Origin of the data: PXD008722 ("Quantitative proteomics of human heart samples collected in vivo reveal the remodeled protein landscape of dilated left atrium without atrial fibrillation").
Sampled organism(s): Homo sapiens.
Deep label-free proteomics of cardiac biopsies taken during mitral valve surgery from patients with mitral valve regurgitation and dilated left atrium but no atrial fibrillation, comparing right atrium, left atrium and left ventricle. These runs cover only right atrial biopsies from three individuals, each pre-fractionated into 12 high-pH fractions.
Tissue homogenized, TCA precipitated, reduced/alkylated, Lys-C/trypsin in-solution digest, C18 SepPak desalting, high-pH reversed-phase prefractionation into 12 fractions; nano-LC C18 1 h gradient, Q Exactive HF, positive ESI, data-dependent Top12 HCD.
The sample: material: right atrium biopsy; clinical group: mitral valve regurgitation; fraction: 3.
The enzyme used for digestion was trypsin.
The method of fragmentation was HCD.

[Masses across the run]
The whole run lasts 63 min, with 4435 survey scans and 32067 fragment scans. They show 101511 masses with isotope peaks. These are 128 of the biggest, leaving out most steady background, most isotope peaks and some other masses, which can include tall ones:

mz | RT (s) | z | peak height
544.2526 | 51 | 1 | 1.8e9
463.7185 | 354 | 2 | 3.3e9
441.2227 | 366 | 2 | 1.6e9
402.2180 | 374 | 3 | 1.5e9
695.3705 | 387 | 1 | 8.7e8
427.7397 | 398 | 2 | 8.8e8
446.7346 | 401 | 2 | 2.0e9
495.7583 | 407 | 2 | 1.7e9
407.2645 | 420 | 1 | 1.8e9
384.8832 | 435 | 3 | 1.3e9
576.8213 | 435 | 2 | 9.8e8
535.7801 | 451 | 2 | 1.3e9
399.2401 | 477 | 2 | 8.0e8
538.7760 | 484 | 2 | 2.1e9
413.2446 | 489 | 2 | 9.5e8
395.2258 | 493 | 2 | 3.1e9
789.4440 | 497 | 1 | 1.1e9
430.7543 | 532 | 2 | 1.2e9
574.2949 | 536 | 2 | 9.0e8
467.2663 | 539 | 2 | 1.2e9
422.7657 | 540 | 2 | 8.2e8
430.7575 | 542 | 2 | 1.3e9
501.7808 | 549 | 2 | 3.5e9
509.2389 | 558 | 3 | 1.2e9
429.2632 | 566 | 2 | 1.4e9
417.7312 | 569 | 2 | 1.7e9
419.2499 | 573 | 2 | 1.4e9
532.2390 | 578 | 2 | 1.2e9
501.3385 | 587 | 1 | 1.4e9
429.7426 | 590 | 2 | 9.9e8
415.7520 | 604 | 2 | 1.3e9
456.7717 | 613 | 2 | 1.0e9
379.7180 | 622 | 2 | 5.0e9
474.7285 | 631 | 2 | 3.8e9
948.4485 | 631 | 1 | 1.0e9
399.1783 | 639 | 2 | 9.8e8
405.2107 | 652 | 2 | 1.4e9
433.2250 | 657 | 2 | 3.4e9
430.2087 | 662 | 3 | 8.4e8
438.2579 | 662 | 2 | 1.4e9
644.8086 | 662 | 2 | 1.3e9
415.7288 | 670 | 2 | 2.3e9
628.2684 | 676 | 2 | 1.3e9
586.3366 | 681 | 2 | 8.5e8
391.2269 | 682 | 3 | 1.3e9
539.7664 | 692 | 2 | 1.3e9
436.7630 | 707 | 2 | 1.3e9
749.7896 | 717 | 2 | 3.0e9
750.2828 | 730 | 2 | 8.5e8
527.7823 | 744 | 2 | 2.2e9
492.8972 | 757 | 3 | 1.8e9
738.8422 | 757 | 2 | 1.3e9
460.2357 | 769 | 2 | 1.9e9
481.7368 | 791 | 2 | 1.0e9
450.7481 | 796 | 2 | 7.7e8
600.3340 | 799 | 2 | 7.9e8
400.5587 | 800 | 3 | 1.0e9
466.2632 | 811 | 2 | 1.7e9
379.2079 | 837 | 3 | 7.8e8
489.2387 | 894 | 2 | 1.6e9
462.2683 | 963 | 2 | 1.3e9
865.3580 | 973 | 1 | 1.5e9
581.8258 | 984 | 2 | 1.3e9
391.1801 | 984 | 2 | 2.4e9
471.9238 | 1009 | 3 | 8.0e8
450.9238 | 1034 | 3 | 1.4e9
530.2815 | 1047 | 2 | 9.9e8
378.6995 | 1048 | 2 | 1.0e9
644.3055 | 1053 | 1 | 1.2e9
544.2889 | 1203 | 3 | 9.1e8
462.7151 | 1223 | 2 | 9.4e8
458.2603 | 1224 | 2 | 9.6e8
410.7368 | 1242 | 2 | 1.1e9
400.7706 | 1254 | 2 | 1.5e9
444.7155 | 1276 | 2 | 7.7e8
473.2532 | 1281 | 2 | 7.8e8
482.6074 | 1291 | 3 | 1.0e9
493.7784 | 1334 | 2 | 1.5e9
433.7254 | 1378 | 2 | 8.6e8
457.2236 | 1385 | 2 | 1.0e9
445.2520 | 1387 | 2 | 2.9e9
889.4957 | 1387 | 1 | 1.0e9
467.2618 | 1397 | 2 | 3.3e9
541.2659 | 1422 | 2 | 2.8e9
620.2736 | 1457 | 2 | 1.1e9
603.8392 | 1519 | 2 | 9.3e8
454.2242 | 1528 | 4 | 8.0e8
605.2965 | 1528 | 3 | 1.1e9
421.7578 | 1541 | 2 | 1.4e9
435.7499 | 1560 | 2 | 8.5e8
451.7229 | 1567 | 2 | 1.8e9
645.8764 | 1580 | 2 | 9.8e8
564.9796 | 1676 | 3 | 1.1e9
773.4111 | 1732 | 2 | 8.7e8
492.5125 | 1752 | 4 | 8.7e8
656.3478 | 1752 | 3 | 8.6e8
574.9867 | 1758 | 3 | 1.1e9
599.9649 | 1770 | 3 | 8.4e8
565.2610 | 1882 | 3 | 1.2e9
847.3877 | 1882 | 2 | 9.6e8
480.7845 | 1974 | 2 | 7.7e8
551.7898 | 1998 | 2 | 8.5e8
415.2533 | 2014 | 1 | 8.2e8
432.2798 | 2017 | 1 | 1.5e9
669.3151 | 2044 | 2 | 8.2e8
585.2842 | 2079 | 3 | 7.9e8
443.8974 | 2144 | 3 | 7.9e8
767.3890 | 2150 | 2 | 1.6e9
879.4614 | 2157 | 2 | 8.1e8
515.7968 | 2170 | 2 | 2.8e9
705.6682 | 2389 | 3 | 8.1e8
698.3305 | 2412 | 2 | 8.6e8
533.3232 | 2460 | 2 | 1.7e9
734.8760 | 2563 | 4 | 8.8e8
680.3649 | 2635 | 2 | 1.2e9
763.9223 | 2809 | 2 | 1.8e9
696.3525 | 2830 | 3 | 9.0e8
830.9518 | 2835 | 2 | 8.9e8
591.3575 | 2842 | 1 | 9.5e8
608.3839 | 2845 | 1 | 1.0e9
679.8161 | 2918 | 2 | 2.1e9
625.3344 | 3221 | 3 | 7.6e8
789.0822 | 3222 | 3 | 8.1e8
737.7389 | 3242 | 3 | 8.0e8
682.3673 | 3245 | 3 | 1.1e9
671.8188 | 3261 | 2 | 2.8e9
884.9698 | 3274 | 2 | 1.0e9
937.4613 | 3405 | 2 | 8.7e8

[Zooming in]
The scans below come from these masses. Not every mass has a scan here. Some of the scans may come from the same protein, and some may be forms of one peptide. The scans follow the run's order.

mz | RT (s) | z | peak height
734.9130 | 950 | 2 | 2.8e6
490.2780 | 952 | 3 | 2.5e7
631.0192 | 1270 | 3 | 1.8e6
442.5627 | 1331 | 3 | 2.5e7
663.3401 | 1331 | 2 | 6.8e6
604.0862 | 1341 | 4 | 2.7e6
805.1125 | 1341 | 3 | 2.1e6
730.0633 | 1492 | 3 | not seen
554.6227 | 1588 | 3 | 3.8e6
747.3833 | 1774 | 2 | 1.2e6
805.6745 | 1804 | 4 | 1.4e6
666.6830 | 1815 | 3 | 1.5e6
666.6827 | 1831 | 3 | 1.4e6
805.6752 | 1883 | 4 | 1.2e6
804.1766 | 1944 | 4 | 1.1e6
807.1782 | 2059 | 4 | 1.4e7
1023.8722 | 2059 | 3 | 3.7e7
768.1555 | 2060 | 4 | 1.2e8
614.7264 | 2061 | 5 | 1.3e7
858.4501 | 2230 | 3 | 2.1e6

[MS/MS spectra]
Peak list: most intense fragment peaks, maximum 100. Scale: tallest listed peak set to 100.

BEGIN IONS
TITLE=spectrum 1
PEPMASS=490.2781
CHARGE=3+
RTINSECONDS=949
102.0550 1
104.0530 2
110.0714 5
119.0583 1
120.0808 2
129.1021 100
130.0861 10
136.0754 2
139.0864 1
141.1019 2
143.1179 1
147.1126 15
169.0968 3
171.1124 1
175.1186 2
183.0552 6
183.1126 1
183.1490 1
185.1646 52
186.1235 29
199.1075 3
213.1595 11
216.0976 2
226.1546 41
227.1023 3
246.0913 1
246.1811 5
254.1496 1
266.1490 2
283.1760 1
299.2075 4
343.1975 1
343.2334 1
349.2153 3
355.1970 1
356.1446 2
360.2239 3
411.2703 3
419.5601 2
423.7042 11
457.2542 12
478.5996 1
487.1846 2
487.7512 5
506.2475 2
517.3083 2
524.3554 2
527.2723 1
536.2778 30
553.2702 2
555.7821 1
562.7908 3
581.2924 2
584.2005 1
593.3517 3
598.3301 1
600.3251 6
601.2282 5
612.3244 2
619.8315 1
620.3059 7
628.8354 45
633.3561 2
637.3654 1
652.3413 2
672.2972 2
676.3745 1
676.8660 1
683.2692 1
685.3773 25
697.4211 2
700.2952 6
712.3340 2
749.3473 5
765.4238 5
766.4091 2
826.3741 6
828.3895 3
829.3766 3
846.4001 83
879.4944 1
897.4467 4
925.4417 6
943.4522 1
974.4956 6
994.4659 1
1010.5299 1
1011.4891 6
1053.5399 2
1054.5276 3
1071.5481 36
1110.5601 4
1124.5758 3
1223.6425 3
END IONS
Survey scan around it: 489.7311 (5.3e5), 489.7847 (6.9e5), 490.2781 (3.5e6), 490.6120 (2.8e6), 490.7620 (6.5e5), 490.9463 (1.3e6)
Best hit: VLGKPKPEEMNVK
How sure: very strong
Protein: Myosin light chain 4 (MYL4, P12829)
Interpreted peaks:
102.06 → imm(E)
104.05 → imm(M)
129.10 → y1-H2O
130.09 → y1-NH3
143.12 → int. LG-CO
147.11 → y1
171.11 → int. LG
185.16 → a2
186.12 → int. GK
199.11 → int. PE-CO
213.16 → b2
226.15 → int. KP
227.10 → int. PE
246.09 → int. MN
246.18 → y2
283.18 → int. GKP
299.21 → int. LGK
343.20 → y3-NH3
355.20 → int. KPE
356.14 → int. PEE
360.22 → y3
411.27 → int. GKPK
419.56 → y11(3+)
423.70 → y7(2+)
457.25 → y12(3+)
487.18 → int. PEEM
487.75 → y8(2+)
527.27 → y9-H2O(2+)
536.28 → y9(2+)
581.29 → int. PKPEE
600.33 → y10(2+)
601.23 → int. PEEMN
612.32 → b11(2+)
619.83 → y11-H2O(2+)
620.31 → y5
628.84 → y11(2+)
676.37 → y12-H2O(2+)
676.87 → y12-NH3(2+)
685.38 → y12(2+)
700.30 → int. PEEMNV
712.33 → int. PKPEEM
749.35 → y6
828.39 → y7-H2O
829.38 → y7-NH3
846.40 → y7
974.50 → y8
1053.54 → y9-H2O
1054.53 → y9-NH3
1071.55 → y9
1223.64 → b11

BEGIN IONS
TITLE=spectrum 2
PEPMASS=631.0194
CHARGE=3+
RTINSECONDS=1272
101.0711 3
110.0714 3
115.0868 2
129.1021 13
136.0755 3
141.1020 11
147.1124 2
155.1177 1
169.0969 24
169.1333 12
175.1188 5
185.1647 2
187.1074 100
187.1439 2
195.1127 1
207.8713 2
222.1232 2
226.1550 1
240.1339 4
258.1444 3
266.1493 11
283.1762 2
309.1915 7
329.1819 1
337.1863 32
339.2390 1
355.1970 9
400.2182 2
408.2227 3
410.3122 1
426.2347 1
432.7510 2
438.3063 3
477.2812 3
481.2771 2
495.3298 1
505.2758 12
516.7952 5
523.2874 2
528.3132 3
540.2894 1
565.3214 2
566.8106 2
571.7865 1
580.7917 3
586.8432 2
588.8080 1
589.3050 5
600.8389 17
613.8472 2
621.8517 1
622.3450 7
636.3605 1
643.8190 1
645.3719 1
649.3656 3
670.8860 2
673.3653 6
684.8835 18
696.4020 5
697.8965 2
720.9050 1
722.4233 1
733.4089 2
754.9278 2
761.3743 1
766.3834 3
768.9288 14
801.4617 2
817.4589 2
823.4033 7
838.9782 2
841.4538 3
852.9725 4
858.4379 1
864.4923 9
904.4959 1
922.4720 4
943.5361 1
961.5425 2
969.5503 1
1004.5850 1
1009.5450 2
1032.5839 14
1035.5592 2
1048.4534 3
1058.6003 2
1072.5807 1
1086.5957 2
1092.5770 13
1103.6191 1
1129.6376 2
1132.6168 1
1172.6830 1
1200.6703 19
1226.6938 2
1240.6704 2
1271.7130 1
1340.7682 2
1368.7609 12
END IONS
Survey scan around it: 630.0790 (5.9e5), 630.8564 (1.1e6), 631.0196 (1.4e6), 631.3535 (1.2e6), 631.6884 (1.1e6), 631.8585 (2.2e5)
Best hit: KEAAKPAPAPAPAPAPAPAPA
How sure: very strong
Protein: Myosin light chain 4 (MYL4, P12829)
Interpreted peaks:
169.10 → y2-H2O
187.11 → y2
226.16 → int. KP
240.13 → b2-H2O
258.14 → b2
266.15 → int. PAP
329.18 → b3
337.19 → y4-H2O
355.20 → y4
400.22 → b4
426.23 → y5
432.75 → b9(2+)
481.28 → b10(2+)
505.28 → int. PAPAPA
516.80 → b11(2+)
523.29 → y6
528.31 → b5
565.32 → b12(2+)
600.84 → b13(2+)
649.37 → b14(2+)
684.88 → b15(2+)
696.40 → b7
733.41 → b16(2+)
768.93 → b17(2+)
817.46 → b18(2+)
852.97 → b19(2+)
864.49 → b9
943.54 → b10-H2O
961.54 → b10
1004.59 → a11
1032.58 → b11
1129.64 → b12
1172.68 → a13
1200.67 → b13
1340.77 → a15
1368.76 → b15

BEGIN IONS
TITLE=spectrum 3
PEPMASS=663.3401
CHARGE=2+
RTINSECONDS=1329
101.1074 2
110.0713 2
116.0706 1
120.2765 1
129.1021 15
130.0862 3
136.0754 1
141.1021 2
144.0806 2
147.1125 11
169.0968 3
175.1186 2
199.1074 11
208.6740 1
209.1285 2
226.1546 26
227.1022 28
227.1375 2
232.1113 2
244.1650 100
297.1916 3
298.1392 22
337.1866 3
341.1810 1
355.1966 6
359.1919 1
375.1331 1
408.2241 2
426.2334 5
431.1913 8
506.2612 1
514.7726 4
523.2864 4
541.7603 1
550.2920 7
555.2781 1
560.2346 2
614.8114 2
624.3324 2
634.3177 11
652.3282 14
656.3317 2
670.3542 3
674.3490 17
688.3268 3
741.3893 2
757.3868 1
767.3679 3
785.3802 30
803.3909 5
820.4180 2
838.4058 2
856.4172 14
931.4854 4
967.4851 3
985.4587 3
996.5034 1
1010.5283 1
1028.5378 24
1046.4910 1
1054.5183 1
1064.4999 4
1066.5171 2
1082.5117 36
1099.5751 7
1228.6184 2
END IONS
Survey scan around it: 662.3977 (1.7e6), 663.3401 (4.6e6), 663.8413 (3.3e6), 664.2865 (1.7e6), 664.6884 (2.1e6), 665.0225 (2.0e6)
Best hit: PEAPKEPAFDPK
How sure: very strong
Protein: Myosin light chain 4 (MYL4, P12829)
Interpreted peaks:
101.11 → imm(K)
129.10 → y1-H2O
130.09 → y1-NH3
141.10 → int. AP-CO
147.11 → y1
169.10 → int. AP
199.11 → a2
226.15 → y2-H2O
227.10 → b2
227.14 → y2-NH3
244.17 → y2
297.19 → int. APK
298.14 → b3
337.19 → int. PKE-H2O
341.18 → y3-H2O
355.20 → int. PKE
359.19 → y3
426.23 → int. EAPK
431.19 → int. PAFD
506.26 → y4
514.77 → y9(2+)
523.29 → b5
541.76 → b10(2+)
550.29 → y10(2+)
614.81 → y11(2+)
624.33 → a6
634.32 → b6-H2O
652.33 → b6
670.35 → int. PKEPAF
674.35 → y6
785.38 → y7-H2O
803.39 → y7
820.42 → b8
931.49 → y8
967.49 → b9
1010.53 → y9-H2O
1028.54 → y9
1054.52 → a10
1064.50 → b10-H2O
1082.51 → b10
1099.58 → y10
1228.62 → y11

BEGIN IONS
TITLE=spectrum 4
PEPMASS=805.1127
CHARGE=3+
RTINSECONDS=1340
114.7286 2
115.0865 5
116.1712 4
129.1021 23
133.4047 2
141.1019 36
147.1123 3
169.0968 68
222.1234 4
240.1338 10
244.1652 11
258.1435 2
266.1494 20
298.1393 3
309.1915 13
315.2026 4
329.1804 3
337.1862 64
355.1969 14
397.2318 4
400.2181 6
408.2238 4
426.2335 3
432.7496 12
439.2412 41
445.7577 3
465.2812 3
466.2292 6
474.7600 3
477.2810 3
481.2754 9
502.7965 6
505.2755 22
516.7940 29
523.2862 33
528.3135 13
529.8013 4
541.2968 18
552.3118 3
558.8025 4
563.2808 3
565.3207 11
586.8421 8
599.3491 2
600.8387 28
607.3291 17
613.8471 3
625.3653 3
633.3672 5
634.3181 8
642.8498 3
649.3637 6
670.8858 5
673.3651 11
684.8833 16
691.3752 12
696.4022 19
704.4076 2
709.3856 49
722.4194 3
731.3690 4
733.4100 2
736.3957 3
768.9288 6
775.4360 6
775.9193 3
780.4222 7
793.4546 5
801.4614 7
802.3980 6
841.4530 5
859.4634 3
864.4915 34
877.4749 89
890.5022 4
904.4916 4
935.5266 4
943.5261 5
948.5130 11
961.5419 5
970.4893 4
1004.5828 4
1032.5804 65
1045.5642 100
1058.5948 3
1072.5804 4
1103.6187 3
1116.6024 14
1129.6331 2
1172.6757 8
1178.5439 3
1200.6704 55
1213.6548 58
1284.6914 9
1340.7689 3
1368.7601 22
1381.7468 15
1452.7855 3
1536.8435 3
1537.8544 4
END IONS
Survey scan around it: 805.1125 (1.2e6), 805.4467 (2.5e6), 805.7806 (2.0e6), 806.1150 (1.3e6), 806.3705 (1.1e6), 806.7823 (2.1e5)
Relative to scan 2, the neutral mass is about 522.28 Da heavier. Shared peaks include scan 2's b12(2+), b13, b13(2+), b14(2+), b15, b15(2+), b16(2+) and b17(2+). Shifted by that mass: scan 2's y2 to 709.39 (y7 here), y4 to 877.47 (y9 here), y5 to 948.51 (y10 here), y6 to 1045.56 (y11 here).
Best hit: KEAAKPAPAPAPAPAPAPAPAPEAPK
How sure: very strong
Protein: Myosin light chain 4 (MYL4, P12829)
Interpreted peaks:
129.10 → y1-H2O
141.10 → int. PA-CO
147.11 → y1
169.10 → int. PA
240.13 → b2-H2O
244.17 → y2
258.14 → b2
266.15 → int. PAP
298.14 → int. APE
315.20 → y3
329.18 → b3
337.19 → int. PAPA
355.20 → y7(2+)
397.23 → b8(2+)
400.22 → b4
426.23 → y4-H2O
432.75 → b9(2+)
439.24 → y9(2+)
466.23 → int. PAPEA
474.76 → y10(2+)
481.28 → b10(2+)
505.28 → int. PAPAPA
516.79 → b11(2+)
523.29 → y11(2+)
528.31 → b5
541.30 → y5
558.80 → y12(2+)
563.28 → int. PAPAPE
565.32 → b12(2+)
600.84 → b13(2+)
607.33 → y13(2+)
625.37 → b6
642.85 → y14(2+)
649.36 → b14(2+)
684.88 → b15(2+)
691.38 → y15(2+)
696.40 → b7
709.39 → y7
733.41 → b16(2+)
768.93 → b17(2+)
780.42 → y8
793.45 → b8
859.46 → y19(2+)
864.49 → b9
877.47 → y9
948.51 → y10
961.54 → b10
1004.58 → a11
1032.58 → b11
1045.56 → y11
1116.60 → y12
1129.63 → b12
1172.68 → a13
1200.67 → b13
1213.65 → y13
1284.69 → y14
1340.77 → a15
1368.76 → b15
1381.75 → y15
1452.79 → y16
1536.84 → b17
1537.85 → b17 M+1

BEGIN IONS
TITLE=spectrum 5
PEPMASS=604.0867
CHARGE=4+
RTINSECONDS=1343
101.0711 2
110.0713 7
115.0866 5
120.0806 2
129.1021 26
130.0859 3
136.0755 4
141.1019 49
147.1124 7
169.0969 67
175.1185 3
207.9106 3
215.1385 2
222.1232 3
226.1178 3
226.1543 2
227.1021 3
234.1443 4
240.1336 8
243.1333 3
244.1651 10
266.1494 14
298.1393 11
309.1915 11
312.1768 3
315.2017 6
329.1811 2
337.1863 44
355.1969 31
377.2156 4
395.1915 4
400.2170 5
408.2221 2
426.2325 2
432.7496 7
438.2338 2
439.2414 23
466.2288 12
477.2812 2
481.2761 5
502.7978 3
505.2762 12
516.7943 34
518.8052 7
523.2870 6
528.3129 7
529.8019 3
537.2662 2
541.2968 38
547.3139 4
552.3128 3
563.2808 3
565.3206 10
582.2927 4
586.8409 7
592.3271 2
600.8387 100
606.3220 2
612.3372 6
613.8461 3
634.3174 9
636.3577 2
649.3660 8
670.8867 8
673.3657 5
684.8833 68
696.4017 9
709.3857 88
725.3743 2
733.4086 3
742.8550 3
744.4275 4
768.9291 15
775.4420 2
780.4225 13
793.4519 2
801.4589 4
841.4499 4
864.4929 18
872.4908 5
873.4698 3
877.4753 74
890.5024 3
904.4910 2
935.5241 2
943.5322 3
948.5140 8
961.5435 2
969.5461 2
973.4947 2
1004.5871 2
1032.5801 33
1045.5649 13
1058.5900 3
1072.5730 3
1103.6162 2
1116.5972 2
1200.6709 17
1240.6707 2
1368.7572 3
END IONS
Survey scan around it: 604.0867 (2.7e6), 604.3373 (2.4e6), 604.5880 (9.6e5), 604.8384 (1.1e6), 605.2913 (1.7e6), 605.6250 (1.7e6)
Same neutral mass as scan 4, in a different charge state and at about the same time. Recurring here: scan 4's y7(2+), y8, y9, y9(2+), y10, y11, y11(2+) and y12.
Best hit: KEAAKPAPAPAPAPAPAPAPAPEAPK
How sure: very strong
Protein: Myosin light chain 4 (MYL4, P12829)
Interpreted peaks:
129.10 → y1-H2O
130.09 → y1-NH3
141.10 → int. PA-CO
147.11 → y1
169.10 → int. PA
226.15 → y2-H2O
227.10 → int. PE
240.13 → b2-H2O
244.17 → y2
266.15 → int. PAP
298.14 → int. APE
315.20 → y3
329.18 → b3
337.19 → int. PAPA
355.20 → y7(2+)
377.22 → b12(3+)
395.19 → int. PAPE
400.22 → b4
426.23 → y4-H2O
432.75 → b9(2+)
439.24 → y9(2+)
466.23 → int. PAPEA
481.28 → b10(2+)
505.28 → int. PAPAPA
516.79 → b11(2+)
523.29 → y11(2+)
528.31 → b5
541.30 → y5
563.28 → int. PAPAPE
565.32 → b12(2+)
592.33 → b13-NH3(2+)
600.84 → b13(2+)
612.34 → y6
649.37 → b14(2+)
684.88 → b15(2+)
696.40 → b7
709.39 → y7
733.41 → b16(2+)
768.93 → b17(2+)
775.44 → b8-H2O
780.42 → y8
793.45 → b8
864.49 → b9
877.48 → y9
943.53 → b10-H2O
948.51 → y10
961.54 → b10
1004.59 → a11
1032.58 → b11
1045.56 → y11
1116.60 → y12
1200.67 → b13
1368.76 → b15

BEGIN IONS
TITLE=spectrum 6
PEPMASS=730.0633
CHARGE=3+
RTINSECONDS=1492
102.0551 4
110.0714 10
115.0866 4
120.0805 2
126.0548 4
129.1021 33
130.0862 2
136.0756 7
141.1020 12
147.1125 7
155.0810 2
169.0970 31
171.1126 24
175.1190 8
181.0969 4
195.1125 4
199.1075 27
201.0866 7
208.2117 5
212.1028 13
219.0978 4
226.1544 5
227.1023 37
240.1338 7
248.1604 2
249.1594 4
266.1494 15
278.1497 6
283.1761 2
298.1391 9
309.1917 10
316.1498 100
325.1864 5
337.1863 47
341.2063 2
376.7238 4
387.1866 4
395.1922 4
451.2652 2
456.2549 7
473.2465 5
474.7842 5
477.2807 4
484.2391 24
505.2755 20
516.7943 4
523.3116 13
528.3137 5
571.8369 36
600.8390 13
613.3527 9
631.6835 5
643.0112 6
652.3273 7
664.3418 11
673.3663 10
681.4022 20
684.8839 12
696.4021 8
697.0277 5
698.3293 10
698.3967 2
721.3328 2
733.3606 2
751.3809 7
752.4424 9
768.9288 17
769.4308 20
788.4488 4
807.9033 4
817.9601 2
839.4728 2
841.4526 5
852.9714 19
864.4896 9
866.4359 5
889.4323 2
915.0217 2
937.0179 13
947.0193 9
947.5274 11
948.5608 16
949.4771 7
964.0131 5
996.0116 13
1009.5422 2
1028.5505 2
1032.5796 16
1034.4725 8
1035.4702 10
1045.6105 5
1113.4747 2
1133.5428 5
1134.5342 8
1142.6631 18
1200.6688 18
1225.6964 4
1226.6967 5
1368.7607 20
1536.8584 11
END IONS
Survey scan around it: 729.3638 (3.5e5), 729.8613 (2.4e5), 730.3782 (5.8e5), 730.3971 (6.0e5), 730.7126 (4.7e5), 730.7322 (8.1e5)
Compared with scan 4, this peptide measures about 225.15 Da lighter. The peaks in common include that scan's b11, b11(2+), b13, b13(2+), b15, b15(2+), b17 and b17(2+). Moved by the same mass: that scan's y5 to 316.15 (y3 here), y7 to 484.24 (y5 here), y9 to 652.33 (y7 here).
Best hit: KEAAKPAPAPAPAPAPAPAPAPEA
How sure: strong
Protein: Myosin light chain 4 (MYL4, P12829)
Interpreted peaks:
102.06 → imm(E)
201.09 → y2-H2O
219.10 → y2
240.13 → b2-H2O
266.15 → int. PAP
298.14 → y3-H2O
316.15 → y3
337.19 → int. PAPA
387.19 → y4
395.19 → int. PAPE
484.24 → y5
505.28 → int. PAPAPA
516.79 → b11(2+)
528.31 → b5
600.84 → b13(2+)
652.33 → y7
684.88 → b15(2+)
696.40 → b7
768.93 → b17(2+)
769.43 → b17(2+) M+1
852.97 → b19(2+)
864.49 → b9
937.02 → b21(2+)
1032.58 → b11
1200.67 → b13
1368.76 → b15
1536.86 → b17

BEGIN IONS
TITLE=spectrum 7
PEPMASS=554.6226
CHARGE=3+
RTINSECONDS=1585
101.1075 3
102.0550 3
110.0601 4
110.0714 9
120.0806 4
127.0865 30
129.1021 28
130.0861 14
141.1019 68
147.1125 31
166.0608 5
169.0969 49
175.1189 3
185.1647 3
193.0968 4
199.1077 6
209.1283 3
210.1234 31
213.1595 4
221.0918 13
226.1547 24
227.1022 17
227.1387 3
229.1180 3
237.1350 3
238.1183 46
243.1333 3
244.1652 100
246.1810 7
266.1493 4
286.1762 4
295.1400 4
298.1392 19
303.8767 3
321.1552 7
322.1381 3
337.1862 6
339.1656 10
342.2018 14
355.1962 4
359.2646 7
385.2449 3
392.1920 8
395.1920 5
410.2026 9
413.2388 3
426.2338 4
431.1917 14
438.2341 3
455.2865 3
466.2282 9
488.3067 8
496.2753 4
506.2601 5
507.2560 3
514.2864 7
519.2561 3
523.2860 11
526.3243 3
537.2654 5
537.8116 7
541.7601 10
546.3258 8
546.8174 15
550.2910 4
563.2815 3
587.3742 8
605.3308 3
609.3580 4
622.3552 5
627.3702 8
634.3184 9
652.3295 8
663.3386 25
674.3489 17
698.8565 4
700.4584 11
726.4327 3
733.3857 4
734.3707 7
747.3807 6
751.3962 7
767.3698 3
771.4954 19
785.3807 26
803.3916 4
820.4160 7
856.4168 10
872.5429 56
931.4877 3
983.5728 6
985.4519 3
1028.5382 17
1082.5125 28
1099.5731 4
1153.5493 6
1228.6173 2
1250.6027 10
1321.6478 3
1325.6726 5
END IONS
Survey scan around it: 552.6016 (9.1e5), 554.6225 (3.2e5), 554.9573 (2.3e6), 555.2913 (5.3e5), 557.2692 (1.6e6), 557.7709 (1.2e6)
Compared with scan 3, this peptide measures about 336.18 Da heavier. Recurring here: that scan's y4, y6, y7, y8, y9, y10, y10(2+) and y11. Shifted by that mass: scan 3's b2 to 563.28 (b6 here), b3 to 634.32 (b7 here).
Best hit: PAPAPEAPKEPAFDPK
How sure: very strong
Protein: Myosin light chain 4 (MYL4, P12829)
Interpreted peaks:
101.11 → imm(K)
102.06 → imm(E)
120.08 → imm(F)
129.10 → y1-H2O
130.09 → y1-NH3
141.10 → a2
147.11 → y1
169.10 → b2
226.15 → y2-H2O
227.14 → y2-NH3
244.17 → y2
266.15 → b3
298.14 → int. APE
337.19 → b4
355.20 → int. PKE
395.19 → int. PAPE
426.23 → int. EAPK
431.19 → int. PAFD
466.23 → int. PAPEA
506.26 → y4
523.29 → int. PEAPK
550.29 → y10(2+)
563.28 → b6
634.32 → b7
652.33 → b13(2+)
663.34 → y12(2+)
674.35 → y6
698.86 → y13(2+)
747.38 → y14(2+)
785.38 → y7-H2O
803.39 → y7
931.49 → y8
1028.54 → y9
1099.57 → y10
1228.62 → y11
1325.67 → y12

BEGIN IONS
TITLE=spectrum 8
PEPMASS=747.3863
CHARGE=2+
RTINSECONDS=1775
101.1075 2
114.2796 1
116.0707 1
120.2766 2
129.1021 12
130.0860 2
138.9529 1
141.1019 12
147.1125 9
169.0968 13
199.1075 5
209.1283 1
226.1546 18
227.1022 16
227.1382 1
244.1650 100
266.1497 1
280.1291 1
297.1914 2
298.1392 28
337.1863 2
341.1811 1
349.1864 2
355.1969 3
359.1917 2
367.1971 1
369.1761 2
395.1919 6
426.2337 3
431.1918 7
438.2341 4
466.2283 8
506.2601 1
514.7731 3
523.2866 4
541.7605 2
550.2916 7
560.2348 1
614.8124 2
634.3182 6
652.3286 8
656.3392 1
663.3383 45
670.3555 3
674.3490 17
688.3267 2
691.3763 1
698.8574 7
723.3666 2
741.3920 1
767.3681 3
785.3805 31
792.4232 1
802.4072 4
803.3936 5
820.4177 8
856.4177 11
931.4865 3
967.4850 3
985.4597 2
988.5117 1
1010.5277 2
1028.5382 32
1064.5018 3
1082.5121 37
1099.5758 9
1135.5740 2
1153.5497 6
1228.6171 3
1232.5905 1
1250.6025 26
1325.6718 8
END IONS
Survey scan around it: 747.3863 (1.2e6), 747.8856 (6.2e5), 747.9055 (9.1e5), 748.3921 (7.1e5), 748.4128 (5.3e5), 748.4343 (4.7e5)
Relative to scan 7, this peptide measures about 168.09 Da lighter. The peaks in common include that scan's y8, y9, y10, y10(2+), y11, y12, y12(2+) and y13(2+). Shifted by that mass: scan 7's b6 to 395.19 (b4 here), b7 to 466.23 (b5 here).
Best hit: PAPEAPKEPAFDPK
How sure: very strong
Protein: Myosin light chain 4 (MYL4, P12829)
Interpreted peaks:
101.11 → imm(K)
129.10 → y1-H2O
130.09 → y1-NH3
141.10 → a2
147.11 → y1
169.10 → b2
199.11 → int. PE-CO
226.15 → y2-H2O
227.10 → int. PE
227.14 → y2-NH3
244.17 → y2
266.15 → b3
280.13 → int. APE-H2O
297.19 → int. APK
298.14 → int. APE
337.19 → b7-H2O(2+)
341.18 → y3-H2O
355.20 → int. PKE
359.19 → y3
367.20 → a4
369.18 → int. APEA
395.19 → b4
426.23 → int. EAPK
431.19 → int. PAFD
438.23 → a5
466.23 → b5
506.26 → y4
514.77 → y9(2+)
523.29 → int. PEAPK
550.29 → y10(2+)
614.81 → y11(2+)
652.33 → int. PEAPKE
656.34 → y6-H2O
663.34 → y12(2+)
670.36 → int. PKEPAF
674.35 → y6
691.38 → b7
698.86 → y13(2+)
785.38 → y7-H2O
792.42 → a8
802.41 → b8-H2O
803.39 → y7
820.42 → b8
931.49 → y8
988.51 → b10
1010.53 → y9-H2O
1028.54 → y9
1099.58 → y10
1135.57 → b11
1228.62 → y11
1232.59 → b12-H2O
1250.60 → b12
1325.67 → y12

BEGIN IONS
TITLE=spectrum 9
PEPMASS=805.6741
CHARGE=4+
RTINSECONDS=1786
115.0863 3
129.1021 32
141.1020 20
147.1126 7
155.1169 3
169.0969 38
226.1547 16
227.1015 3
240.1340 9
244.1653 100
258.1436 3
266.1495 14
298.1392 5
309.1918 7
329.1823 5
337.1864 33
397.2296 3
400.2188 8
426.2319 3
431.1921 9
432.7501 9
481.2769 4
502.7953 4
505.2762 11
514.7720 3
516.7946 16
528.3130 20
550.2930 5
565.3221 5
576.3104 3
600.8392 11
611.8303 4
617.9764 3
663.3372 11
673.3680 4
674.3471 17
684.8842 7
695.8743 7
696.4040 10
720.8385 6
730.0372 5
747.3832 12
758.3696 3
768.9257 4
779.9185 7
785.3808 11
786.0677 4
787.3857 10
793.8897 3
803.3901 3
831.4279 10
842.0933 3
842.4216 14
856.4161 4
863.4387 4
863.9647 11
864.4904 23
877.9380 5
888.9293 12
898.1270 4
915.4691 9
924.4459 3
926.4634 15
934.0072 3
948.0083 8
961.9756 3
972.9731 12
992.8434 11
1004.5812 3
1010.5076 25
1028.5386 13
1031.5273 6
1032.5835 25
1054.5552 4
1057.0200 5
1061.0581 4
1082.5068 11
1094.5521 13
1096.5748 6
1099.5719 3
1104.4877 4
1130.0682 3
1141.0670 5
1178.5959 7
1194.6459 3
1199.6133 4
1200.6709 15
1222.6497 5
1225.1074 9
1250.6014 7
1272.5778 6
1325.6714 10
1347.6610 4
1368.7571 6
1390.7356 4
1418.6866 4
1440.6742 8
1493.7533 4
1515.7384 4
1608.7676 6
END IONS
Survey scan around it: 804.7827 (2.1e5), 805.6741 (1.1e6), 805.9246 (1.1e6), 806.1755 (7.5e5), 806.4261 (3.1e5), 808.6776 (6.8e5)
Best hit: unassigned

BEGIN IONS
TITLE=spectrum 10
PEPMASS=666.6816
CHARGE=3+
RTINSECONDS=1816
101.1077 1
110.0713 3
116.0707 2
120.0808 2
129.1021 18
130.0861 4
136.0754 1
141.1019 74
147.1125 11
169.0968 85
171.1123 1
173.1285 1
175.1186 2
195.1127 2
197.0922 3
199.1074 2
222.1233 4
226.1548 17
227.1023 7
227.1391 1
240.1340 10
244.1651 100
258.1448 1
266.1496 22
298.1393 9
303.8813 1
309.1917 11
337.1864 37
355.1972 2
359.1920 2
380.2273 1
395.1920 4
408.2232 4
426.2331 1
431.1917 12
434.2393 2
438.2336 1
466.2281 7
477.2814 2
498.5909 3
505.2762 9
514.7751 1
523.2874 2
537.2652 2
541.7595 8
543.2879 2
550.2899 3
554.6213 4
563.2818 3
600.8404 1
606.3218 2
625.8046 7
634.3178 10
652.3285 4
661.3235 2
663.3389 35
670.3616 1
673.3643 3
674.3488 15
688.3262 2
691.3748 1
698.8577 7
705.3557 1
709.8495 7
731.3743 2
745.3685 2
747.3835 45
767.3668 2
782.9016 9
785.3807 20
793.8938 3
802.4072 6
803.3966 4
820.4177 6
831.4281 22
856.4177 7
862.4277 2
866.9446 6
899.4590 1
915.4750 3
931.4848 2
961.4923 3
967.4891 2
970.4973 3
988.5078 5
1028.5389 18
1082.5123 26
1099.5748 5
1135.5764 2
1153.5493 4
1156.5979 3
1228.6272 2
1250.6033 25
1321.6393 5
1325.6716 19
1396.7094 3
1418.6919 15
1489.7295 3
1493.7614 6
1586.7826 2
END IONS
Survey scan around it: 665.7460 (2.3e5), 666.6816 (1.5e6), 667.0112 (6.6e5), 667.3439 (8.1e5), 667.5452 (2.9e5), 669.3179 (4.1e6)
Against scan 7, this peptide measures about 336.18 Da heavier. Recurring here: scan 7's y9, y10, y10(2+), y11, y12, y12(2+), y13(2+) and y14(2+). Moved by the same mass: that scan's b6 to 899.46 (b10 here), b7 to 970.50 (b11 here).
Best hit: PAPAPAPAPEAPKEPAFDPK
How sure: very strong
Protein: Myosin light chain 4 (MYL4, P12829)
Interpreted peaks:
101.11 → imm(K)
120.08 → imm(F)
129.10 → y1-H2O
130.09 → y1-NH3
141.10 → a2
147.11 → y1
169.10 → b2
199.11 → int. PE-CO
226.15 → y2-H2O
227.10 → int. PE
227.14 → y2-NH3
240.13 → int. APA
244.17 → y2
258.14 → int. KE
266.15 → b3
298.14 → int. APE
309.19 → a4
337.19 → b4
355.20 → int. PKE
359.19 → y3
395.19 → int. PAPE
426.23 → int. EAPK
431.19 → int. PAFD
434.24 → b5
466.23 → int. PAPEA
477.28 → a6
505.28 → b6
514.78 → y9(2+)
523.29 → int. PEAPK
550.29 → y10(2+)
563.28 → int. PAPAPE
652.33 → int. PEAPKE
663.34 → y12(2+)
673.36 → b8
674.35 → y6
698.86 → y13(2+)
747.38 → y14(2+)
782.90 → y15(2+)
785.38 → y7-H2O
803.40 → y7
831.43 → y16(2+)
866.94 → y17(2+)
899.46 → b10
915.48 → y18(2+)
931.48 → y8
970.50 → b11
1028.54 → y9
1099.57 → y10
1228.63 → y11
1325.67 → y12
1396.71 → y13
1493.76 → y14

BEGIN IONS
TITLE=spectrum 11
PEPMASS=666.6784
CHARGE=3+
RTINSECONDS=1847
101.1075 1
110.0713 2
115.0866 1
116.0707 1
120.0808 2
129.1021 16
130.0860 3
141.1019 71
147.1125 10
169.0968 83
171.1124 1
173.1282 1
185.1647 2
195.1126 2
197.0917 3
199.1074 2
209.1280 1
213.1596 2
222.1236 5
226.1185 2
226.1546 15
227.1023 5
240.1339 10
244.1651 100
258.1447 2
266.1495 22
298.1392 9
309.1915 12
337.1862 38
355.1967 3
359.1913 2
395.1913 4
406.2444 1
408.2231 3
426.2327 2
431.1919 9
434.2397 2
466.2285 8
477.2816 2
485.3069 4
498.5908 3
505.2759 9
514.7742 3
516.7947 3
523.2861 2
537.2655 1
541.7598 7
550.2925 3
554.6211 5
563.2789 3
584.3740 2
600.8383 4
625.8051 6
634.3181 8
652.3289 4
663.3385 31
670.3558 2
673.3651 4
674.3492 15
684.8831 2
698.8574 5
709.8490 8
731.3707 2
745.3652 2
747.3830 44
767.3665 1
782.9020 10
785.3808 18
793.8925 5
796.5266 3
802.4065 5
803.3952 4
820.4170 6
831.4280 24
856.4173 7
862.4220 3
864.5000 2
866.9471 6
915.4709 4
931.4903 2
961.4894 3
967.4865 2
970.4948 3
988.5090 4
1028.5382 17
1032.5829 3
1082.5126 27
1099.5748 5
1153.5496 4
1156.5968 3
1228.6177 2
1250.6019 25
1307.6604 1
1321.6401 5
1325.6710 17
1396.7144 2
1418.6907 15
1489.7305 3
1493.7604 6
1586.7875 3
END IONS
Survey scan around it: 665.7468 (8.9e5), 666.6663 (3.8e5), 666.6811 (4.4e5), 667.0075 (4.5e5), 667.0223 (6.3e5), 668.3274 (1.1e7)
Same precursor as scan 10. The peaks in common include that scan's y13, y13(2+), y14, y14(2+), y15(2+), y16(2+), y17(2+) and y18(2+).
Best hit: PAPAPAPAPEAPKEPAFDPK
How sure: strong
Protein: Myosin light chain 4 (MYL4, P12829)
Interpreted peaks:
101.11 → imm(K)
120.08 → imm(F)
129.10 → y1-H2O
130.09 → y1-NH3
141.10 → a2
147.11 → y1
169.10 → b2
199.11 → int. PE-CO
226.15 → y2-H2O
227.10 → int. PE
240.13 → int. APA
244.17 → y2
258.14 → int. KE
266.15 → b3
298.14 → int. APE
309.19 → a4
337.19 → b4
355.20 → int. PKE
359.19 → y3
395.19 → int. PAPE
406.24 → a5
426.23 → int. EAPK
431.19 → int. PAFD
434.24 → b5
466.23 → int. PAPEA
477.28 → a6
505.28 → b6
514.77 → y9(2+)
523.29 → int. PEAPK
550.29 → y10(2+)
563.28 → int. PAPAPE
652.33 → int. PEAPKE
663.34 → y12(2+)
670.36 → int. PKEPAF
673.37 → b8
674.35 → y6
698.86 → y13(2+)
747.38 → y14(2+)
782.90 → y15(2+)
785.38 → y7-H2O
803.40 → y7
831.43 → y16(2+)
866.95 → y17(2+)
915.47 → y18(2+)
931.49 → y8
970.49 → b11
1028.54 → y9
1099.57 → y10
1228.62 → y11
1307.66 → b14-NH3
1325.67 → y12
1396.71 → y13
1493.76 → y14

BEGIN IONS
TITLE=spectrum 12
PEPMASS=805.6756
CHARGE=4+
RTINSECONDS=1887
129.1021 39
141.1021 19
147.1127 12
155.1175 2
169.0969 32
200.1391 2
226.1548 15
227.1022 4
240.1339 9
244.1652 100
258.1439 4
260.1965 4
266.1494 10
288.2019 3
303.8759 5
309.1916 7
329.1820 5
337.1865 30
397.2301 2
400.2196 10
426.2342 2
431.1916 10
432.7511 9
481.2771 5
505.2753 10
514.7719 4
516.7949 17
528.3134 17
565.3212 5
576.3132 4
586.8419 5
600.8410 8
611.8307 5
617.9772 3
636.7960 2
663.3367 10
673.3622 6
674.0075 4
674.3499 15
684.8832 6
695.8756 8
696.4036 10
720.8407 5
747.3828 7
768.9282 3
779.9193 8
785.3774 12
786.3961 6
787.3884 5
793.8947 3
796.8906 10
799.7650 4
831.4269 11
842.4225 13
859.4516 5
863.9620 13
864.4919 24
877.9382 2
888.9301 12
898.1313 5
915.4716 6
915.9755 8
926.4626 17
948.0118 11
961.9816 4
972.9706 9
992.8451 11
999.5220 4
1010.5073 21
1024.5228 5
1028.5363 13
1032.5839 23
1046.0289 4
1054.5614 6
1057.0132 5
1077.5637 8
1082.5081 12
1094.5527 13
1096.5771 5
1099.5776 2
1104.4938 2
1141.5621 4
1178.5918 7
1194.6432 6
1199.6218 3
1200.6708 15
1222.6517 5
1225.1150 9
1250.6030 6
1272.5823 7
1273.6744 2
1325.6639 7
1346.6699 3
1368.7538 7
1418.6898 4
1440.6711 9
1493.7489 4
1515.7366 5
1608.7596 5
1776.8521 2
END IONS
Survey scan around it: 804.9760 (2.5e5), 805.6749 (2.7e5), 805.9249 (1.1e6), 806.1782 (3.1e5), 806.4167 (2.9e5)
Best hit: no reliable match

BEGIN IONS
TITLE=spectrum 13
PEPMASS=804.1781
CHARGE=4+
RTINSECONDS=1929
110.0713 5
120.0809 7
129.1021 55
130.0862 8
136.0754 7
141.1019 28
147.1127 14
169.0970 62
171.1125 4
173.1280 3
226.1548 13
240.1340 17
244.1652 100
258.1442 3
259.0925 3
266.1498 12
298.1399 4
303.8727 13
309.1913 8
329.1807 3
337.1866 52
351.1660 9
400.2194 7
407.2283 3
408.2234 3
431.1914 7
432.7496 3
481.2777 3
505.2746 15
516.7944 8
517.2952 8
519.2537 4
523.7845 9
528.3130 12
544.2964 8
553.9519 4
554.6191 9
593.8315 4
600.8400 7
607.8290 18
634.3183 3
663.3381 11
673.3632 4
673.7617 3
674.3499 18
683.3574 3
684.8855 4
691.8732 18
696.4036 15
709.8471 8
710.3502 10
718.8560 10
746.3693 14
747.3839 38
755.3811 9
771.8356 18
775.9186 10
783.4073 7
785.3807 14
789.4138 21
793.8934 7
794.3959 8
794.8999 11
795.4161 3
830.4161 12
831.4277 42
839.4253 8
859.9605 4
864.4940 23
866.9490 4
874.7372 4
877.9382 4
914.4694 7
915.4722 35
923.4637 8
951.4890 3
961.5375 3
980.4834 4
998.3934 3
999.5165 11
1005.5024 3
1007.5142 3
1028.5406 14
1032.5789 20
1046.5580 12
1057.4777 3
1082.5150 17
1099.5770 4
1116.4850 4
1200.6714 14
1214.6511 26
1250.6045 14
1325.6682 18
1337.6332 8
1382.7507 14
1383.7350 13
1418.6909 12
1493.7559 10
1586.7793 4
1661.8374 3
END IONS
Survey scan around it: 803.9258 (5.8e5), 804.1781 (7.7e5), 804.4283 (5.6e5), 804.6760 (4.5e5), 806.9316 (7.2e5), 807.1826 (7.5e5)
Relative to scan 5, this peptide measures about 800.37 Da heavier. Recurring here: scan 5's b10(2+), b11, b11(2+), b13, b13(2+), b15(2+), y1 and y2. Moved by the same mass, divided by the ion's charge: scan 5's y11(2+) to 923.46 (y18(2+) here).
Best hit: KEAAKPAPAPAPAPAP[+15.9949]APAPAPEAPKEPAFDPK
How sure: weak
Other candidates: KEAAKPAPAPAPAP[+15.9949]APAPAPAPEAPKEPAFDPK (very weak)
The site of the modification is ambiguous.
Protein: Myosin light chain 4 (MYL4, P12829)
Interpreted peaks (best match):
120.08 → imm(F)
129.10 → y1-H2O
130.09 → y1-NH3
147.11 → y1
226.15 → y2-H2O
240.13 → b2-H2O
244.17 → y2
258.14 → b2
266.15 → int. PAP
298.14 → int. APE
329.18 → b3
337.19 → int. PAPA
400.22 → b4
431.19 → int. PAFD
432.75 → b9(2+)
481.28 → b10(2+)
505.27 → int. PAPAPA
516.79 → b11(2+)
517.30 → b11(2+) M+1
528.31 → b5
554.62 → y16(3+)
600.84 → b13(2+)
663.34 → y12(2+)
674.35 → y6
684.89 → b15(2+)
696.40 → b7
747.38 → y14(2+)
785.38 → y7-H2O
831.43 → y16(2+)
864.49 → b9
866.95 → y17(2+)
914.47 → y8-NH3
923.46 → y18(2+)
961.54 → b10
1007.51 → y20(2+)
1028.54 → y9
1032.58 → b11
1099.58 → y10
1200.67 → b13
1325.67 → y12
1493.76 → y14
1661.84 → y16

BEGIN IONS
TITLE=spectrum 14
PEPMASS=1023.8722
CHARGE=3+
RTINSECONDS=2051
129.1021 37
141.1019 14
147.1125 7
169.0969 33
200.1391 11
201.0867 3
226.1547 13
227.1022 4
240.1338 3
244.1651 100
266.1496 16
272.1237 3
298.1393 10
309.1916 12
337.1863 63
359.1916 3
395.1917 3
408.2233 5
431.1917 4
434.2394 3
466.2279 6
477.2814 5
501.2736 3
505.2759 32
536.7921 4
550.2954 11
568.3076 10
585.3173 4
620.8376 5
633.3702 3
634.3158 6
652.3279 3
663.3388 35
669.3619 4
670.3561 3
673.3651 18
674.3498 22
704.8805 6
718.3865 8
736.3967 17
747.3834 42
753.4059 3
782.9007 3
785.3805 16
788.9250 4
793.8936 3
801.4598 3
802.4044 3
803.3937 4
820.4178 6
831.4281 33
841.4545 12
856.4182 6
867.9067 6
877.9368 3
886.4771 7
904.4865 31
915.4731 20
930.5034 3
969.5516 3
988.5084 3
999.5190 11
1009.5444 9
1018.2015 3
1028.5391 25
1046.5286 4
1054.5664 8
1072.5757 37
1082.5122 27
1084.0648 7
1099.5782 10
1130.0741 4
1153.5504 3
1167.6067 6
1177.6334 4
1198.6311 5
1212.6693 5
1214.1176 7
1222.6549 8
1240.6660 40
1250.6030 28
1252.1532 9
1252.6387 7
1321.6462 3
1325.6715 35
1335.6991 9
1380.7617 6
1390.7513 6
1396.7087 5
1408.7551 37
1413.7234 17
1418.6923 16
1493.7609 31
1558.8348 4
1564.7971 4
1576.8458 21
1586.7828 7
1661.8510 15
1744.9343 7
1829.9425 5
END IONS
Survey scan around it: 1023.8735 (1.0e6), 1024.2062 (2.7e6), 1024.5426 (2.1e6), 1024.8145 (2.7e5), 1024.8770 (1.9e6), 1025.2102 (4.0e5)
Relative to scan 10, the neutral mass is about 1071.57 Da heavier. The peaks in common include that scan's y12, y12(2+), y13, y14, y14(2+), y15(2+), y16(2+) and y18(2+). Shifted by that mass: scan 10's b2 to 1240.67 (b14 here), b4 to 1408.76 (b16 here), b6 to 1576.85 (b18 here), b8 to 1744.93 (b20 here).
Best hit: EAAKPAPAPAPAPAPAPAPAPEAPKEPAFDPK
How sure: very strong
Protein: Myosin light chain 4 (MYL4, P12829)
Interpreted peaks:
129.10 → y1-H2O
141.10 → int. PA-CO
147.11 → y1
169.10 → int. PA
200.14 → int. AK
201.09 → b2
226.15 → y2-H2O
227.10 → int. PE
240.13 → b5-H2O(2+)
244.17 → y2
266.15 → int. PAP
272.12 → b3
298.14 → int. APE
337.19 → int. PAPA
359.19 → y3
395.19 → int. PAPE
408.22 → b9-H2O(2+)
431.19 → int. PAFD
434.24 → int. PAPAP
466.23 → int. PAPEA
501.27 → b11(2+)
505.28 → int. PAPAPA
536.79 → b12(2+)
550.30 → y10(2+)
568.31 → b6
585.32 → b13(2+)
620.84 → b14(2+)
652.33 → int. PEAPKE
663.34 → y12(2+)
669.36 → b15(2+)
670.36 → int. PKEPAF
674.35 → y6
704.88 → b16(2+)
718.39 → b8-H2O
736.40 → b8
747.38 → y14(2+)
753.41 → b17(2+)
782.90 → y15(2+)
785.38 → y7-H2O
788.93 → b18(2+)
803.39 → y7
831.43 → y16(2+)
886.48 → b10-H2O
904.49 → b10
915.47 → y18(2+)
999.52 → y20(2+)
1018.20 → p-NH3(3+)
1028.54 → y9
1054.57 → b12-H2O
1072.58 → b12
1099.58 → y10
1167.61 → y24(2+)
1198.63 → b26(2+)
1212.67 → a14
1222.65 → b14-H2O
1240.67 → b14
1325.67 → y12
1335.70 → y28(2+)
1380.76 → a16
1390.75 → b16-H2O
1396.71 → y13
1408.76 → b16
1413.72 → b30(2+)
1493.76 → y14
1558.83 → b18-H2O
1564.80 → y15
1576.85 → b18
1661.85 → y16
1744.93 → b20
1829.94 → y18

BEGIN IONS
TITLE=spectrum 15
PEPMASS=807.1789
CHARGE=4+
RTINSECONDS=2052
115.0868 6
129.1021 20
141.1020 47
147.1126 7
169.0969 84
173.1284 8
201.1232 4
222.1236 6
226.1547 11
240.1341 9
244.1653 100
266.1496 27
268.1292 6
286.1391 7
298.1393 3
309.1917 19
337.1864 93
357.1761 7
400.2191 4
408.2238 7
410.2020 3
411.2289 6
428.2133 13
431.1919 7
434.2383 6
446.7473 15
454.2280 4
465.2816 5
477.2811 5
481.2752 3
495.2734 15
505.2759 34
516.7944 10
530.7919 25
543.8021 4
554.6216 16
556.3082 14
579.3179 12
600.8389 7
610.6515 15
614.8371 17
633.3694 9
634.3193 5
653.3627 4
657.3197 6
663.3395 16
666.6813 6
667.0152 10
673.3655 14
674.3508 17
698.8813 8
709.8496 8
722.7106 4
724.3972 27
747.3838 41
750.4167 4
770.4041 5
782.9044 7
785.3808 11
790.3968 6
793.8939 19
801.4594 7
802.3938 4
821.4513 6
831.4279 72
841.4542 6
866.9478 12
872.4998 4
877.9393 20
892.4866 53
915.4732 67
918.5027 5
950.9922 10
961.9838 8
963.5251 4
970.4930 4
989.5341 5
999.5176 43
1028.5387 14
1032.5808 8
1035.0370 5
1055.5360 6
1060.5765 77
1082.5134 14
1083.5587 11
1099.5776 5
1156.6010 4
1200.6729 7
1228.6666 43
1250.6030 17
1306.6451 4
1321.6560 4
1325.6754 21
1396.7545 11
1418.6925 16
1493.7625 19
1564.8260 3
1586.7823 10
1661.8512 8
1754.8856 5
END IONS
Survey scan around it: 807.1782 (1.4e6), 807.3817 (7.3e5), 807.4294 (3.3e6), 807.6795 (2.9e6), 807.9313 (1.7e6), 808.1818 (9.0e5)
Against scan 14, the neutral mass is about 156.09 Da heavier. Shared peaks include that scan's y12(2+), y14, y14(2+), y15(2+), y16, y16(2+), y18(2+) and y20(2+). Moved by the same mass: that scan's b2 to 357.18 (b3 here), b3 to 428.21 (b4 here), b6 to 724.40 (b7 here), b8 to 892.49 (b9 here), b10 to 1060.58 (b11 here).
Best hit: K[+27.9949]EAAKPAPAPAPAPAPAPAPAPEAPKEPAFDPK
How sure: moderate
Other candidates: [+27.9949]-KEAAKPAPAPAPAPAPAPAPAPEAPKEPAFDPK (very weak)
The site of the modification is ambiguous.
Protein: Myosin light chain 4 (MYL4, P12829)
Interpreted peaks (best match):
129.10 → a1
141.10 → int. PA-CO
147.11 → y1
169.10 → int. PA
226.15 → y2-H2O
240.13 → int. APA
244.17 → y2
266.15 → int. PAP
268.13 → b2-H2O
286.14 → b2
298.14 → int. APE
337.19 → int. PAPA
357.18 → b3
400.22 → a4
410.20 → b4-H2O
411.23 → b8(2+)
428.21 → b4
431.19 → int. PAFD
434.24 → int. PAPAP
446.75 → b9(2+)
495.27 → b10(2+)
505.28 → int. PAPAPA
530.79 → b11(2+)
554.62 → y16(3+)
556.31 → b5
579.32 → b12(2+)
610.65 → y18(3+)
614.84 → b13(2+)
653.36 → b6
657.32 → y6-NH3
663.34 → y12(2+)
666.68 → y20(3+)
667.02 → y20(3+) M+1
674.35 → y6
698.88 → b15(2+)
722.71 → y22(3+)
724.40 → b7
747.38 → y14(2+)
782.90 → y15(2+)
785.38 → y7-H2O
821.45 → b8
831.43 → y16(2+)
866.95 → y17(2+)
892.49 → b9
915.47 → y18(2+)
950.99 → y19(2+)
989.53 → b10
999.52 → y20(2+)
1028.54 → y9
1032.58 → a11
1035.04 → y21(2+)
1060.58 → b11
1083.56 → y22(2+)
1099.58 → y10
1200.67 → a13
1228.67 → b13
1325.68 → y12
1396.75 → b15
1493.76 → y14
1661.85 → y16

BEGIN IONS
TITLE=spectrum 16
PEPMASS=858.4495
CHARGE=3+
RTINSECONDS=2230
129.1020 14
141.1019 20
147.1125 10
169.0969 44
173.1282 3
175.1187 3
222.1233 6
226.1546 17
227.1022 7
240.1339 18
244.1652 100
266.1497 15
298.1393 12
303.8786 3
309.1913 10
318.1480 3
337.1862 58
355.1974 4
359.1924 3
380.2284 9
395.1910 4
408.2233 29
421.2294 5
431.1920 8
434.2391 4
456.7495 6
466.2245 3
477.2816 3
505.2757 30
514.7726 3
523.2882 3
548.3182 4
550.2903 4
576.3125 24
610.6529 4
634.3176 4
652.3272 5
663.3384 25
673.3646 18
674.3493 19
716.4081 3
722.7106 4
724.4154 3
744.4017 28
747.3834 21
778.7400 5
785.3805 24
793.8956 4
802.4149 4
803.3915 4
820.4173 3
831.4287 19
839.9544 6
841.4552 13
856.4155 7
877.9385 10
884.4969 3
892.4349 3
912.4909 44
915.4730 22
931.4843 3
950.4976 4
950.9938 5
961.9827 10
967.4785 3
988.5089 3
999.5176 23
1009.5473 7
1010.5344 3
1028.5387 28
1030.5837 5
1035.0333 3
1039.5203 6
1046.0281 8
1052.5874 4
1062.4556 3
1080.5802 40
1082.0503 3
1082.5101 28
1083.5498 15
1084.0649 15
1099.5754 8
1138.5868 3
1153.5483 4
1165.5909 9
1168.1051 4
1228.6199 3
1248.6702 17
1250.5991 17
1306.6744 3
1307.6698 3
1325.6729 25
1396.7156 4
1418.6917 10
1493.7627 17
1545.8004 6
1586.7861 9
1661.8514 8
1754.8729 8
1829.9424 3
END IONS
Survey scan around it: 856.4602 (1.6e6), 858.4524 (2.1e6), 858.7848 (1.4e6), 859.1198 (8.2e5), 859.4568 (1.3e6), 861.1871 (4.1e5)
Against scan 10, the neutral mass is about 575.30 Da heavier. Shared peaks include that scan's y11, y12, y12(2+), y13, y14, y14(2+), y16(2+) and y18(2+). Shifted by that mass: scan 10's b3 to 841.46 (b10 here), b4 to 912.49 (b11 here), b5 to 1009.55 (b12 here), b6 to 1080.58 (b13 here), b8 to 1248.67 (b15 here).
Best hit: PAAPAPAPAPAPAPAPEAPKEPAFDPK
How sure: moderate
Interpreted peaks:
129.10 → y1-H2O
141.10 → a2
147.11 → y1
169.10 → b2
222.12 → b3-H2O
226.15 → y2-H2O
227.10 → int. PE
240.13 → b3
244.17 → y2
266.15 → int. PAP
298.14 → int. APE
309.19 → a4
337.19 → b4
355.20 → int. PKE
359.19 → y3
380.23 → a5
395.19 → int. PAPE
408.22 → b5
431.19 → int. PAFD
434.24 → int. PAPAP
477.28 → a6
505.28 → b6
514.77 → y9(2+)
523.29 → int. PEAPK
548.32 → a7
550.29 → y10(2+)
576.31 → b7
652.33 → int. PEAPKE
663.34 → y12(2+)
673.36 → b8
674.35 → y6
716.41 → a9
744.40 → b9
747.38 → y14(2+)
778.74 → y24(3+)
785.38 → y7-H2O
802.41 → y25(3+)
803.39 → y7
831.43 → y16(2+)
841.46 → b10
884.50 → a11
912.49 → b11
915.47 → y18(2+)
931.48 → y8
950.50 → b21(2+)
950.99 → y19(2+)
999.52 → y20(2+)
1009.55 → b12
1010.53 → y9-H2O
1028.54 → y9
1035.03 → y21(2+)
1052.59 → a13
1080.58 → b13
1099.58 → y10
1165.59 → b25(2+)
1228.62 → y11
1248.67 → b15
1307.67 → y12-H2O
1325.67 → y12
1396.72 → y13
1493.76 → y14
1545.80 → b18
1661.85 → y16
1829.94 → y18

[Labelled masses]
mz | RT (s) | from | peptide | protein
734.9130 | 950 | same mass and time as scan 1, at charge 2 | VLGKPKPEEMNVK | MYL4
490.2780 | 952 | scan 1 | VLGKPKPEEMNVK | MYL4
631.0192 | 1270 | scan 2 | KEAAKPAPAPAPAPAPAPAPA | MYL4
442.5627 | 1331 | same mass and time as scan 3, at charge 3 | PEAPKEPAFDPK | MYL4
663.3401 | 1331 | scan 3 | PEAPKEPAFDPK | MYL4
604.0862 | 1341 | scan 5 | KEAAKPAPAPAPAPAPAPAPAPEAPK | MYL4
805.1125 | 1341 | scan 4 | KEAAKPAPAPAPAPAPAPAPAPEAPK | MYL4
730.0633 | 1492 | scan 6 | KEAAKPAPAPAPAPAPAPAPAPEA | MYL4
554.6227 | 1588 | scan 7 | PAPAPEAPKEPAFDPK | MYL4
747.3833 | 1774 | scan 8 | PAPEAPKEPAFDPK | MYL4
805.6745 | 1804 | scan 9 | unknown | -
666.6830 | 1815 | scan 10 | PAPAPAPAPEAPKEPAFDPK | MYL4
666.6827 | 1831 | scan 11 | PAPAPAPAPEAPKEPAFDPK | MYL4
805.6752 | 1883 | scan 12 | unknown | -
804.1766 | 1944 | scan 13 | KEAAKPAPAPAPAPAP[+15.9949]APAPAPEAPKEPAFDPK (site uncertain) | MYL4
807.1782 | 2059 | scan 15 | K[+27.9949]EAAKPAPAPAPAPAPAPAPAPEAPKEPAFDPK (site uncertain) | MYL4
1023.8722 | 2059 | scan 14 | EAAKPAPAPAPAPAPAPAPAPEAPKEPAFDPK | MYL4
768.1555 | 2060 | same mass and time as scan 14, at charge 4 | EAAKPAPAPAPAPAPAPAPAPEAPKEPAFDPK | MYL4
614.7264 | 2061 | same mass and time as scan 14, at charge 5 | EAAKPAPAPAPAPAPAPAPAPEAPKEPAFDPK | MYL4
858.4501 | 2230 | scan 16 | PAAPAPAPAPAPAPAPEAPKEPAFDPK (uncertain) | -

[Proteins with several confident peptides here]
- Scans 1, 2, 3, 4, 5, 6, 7, 8, 10, 11, 13, 14 and 15: 10 peptides of Myosin light chain 4 (MYL4, P12829). These scans cover residues 10-42 and 97-109 of its 197 residues.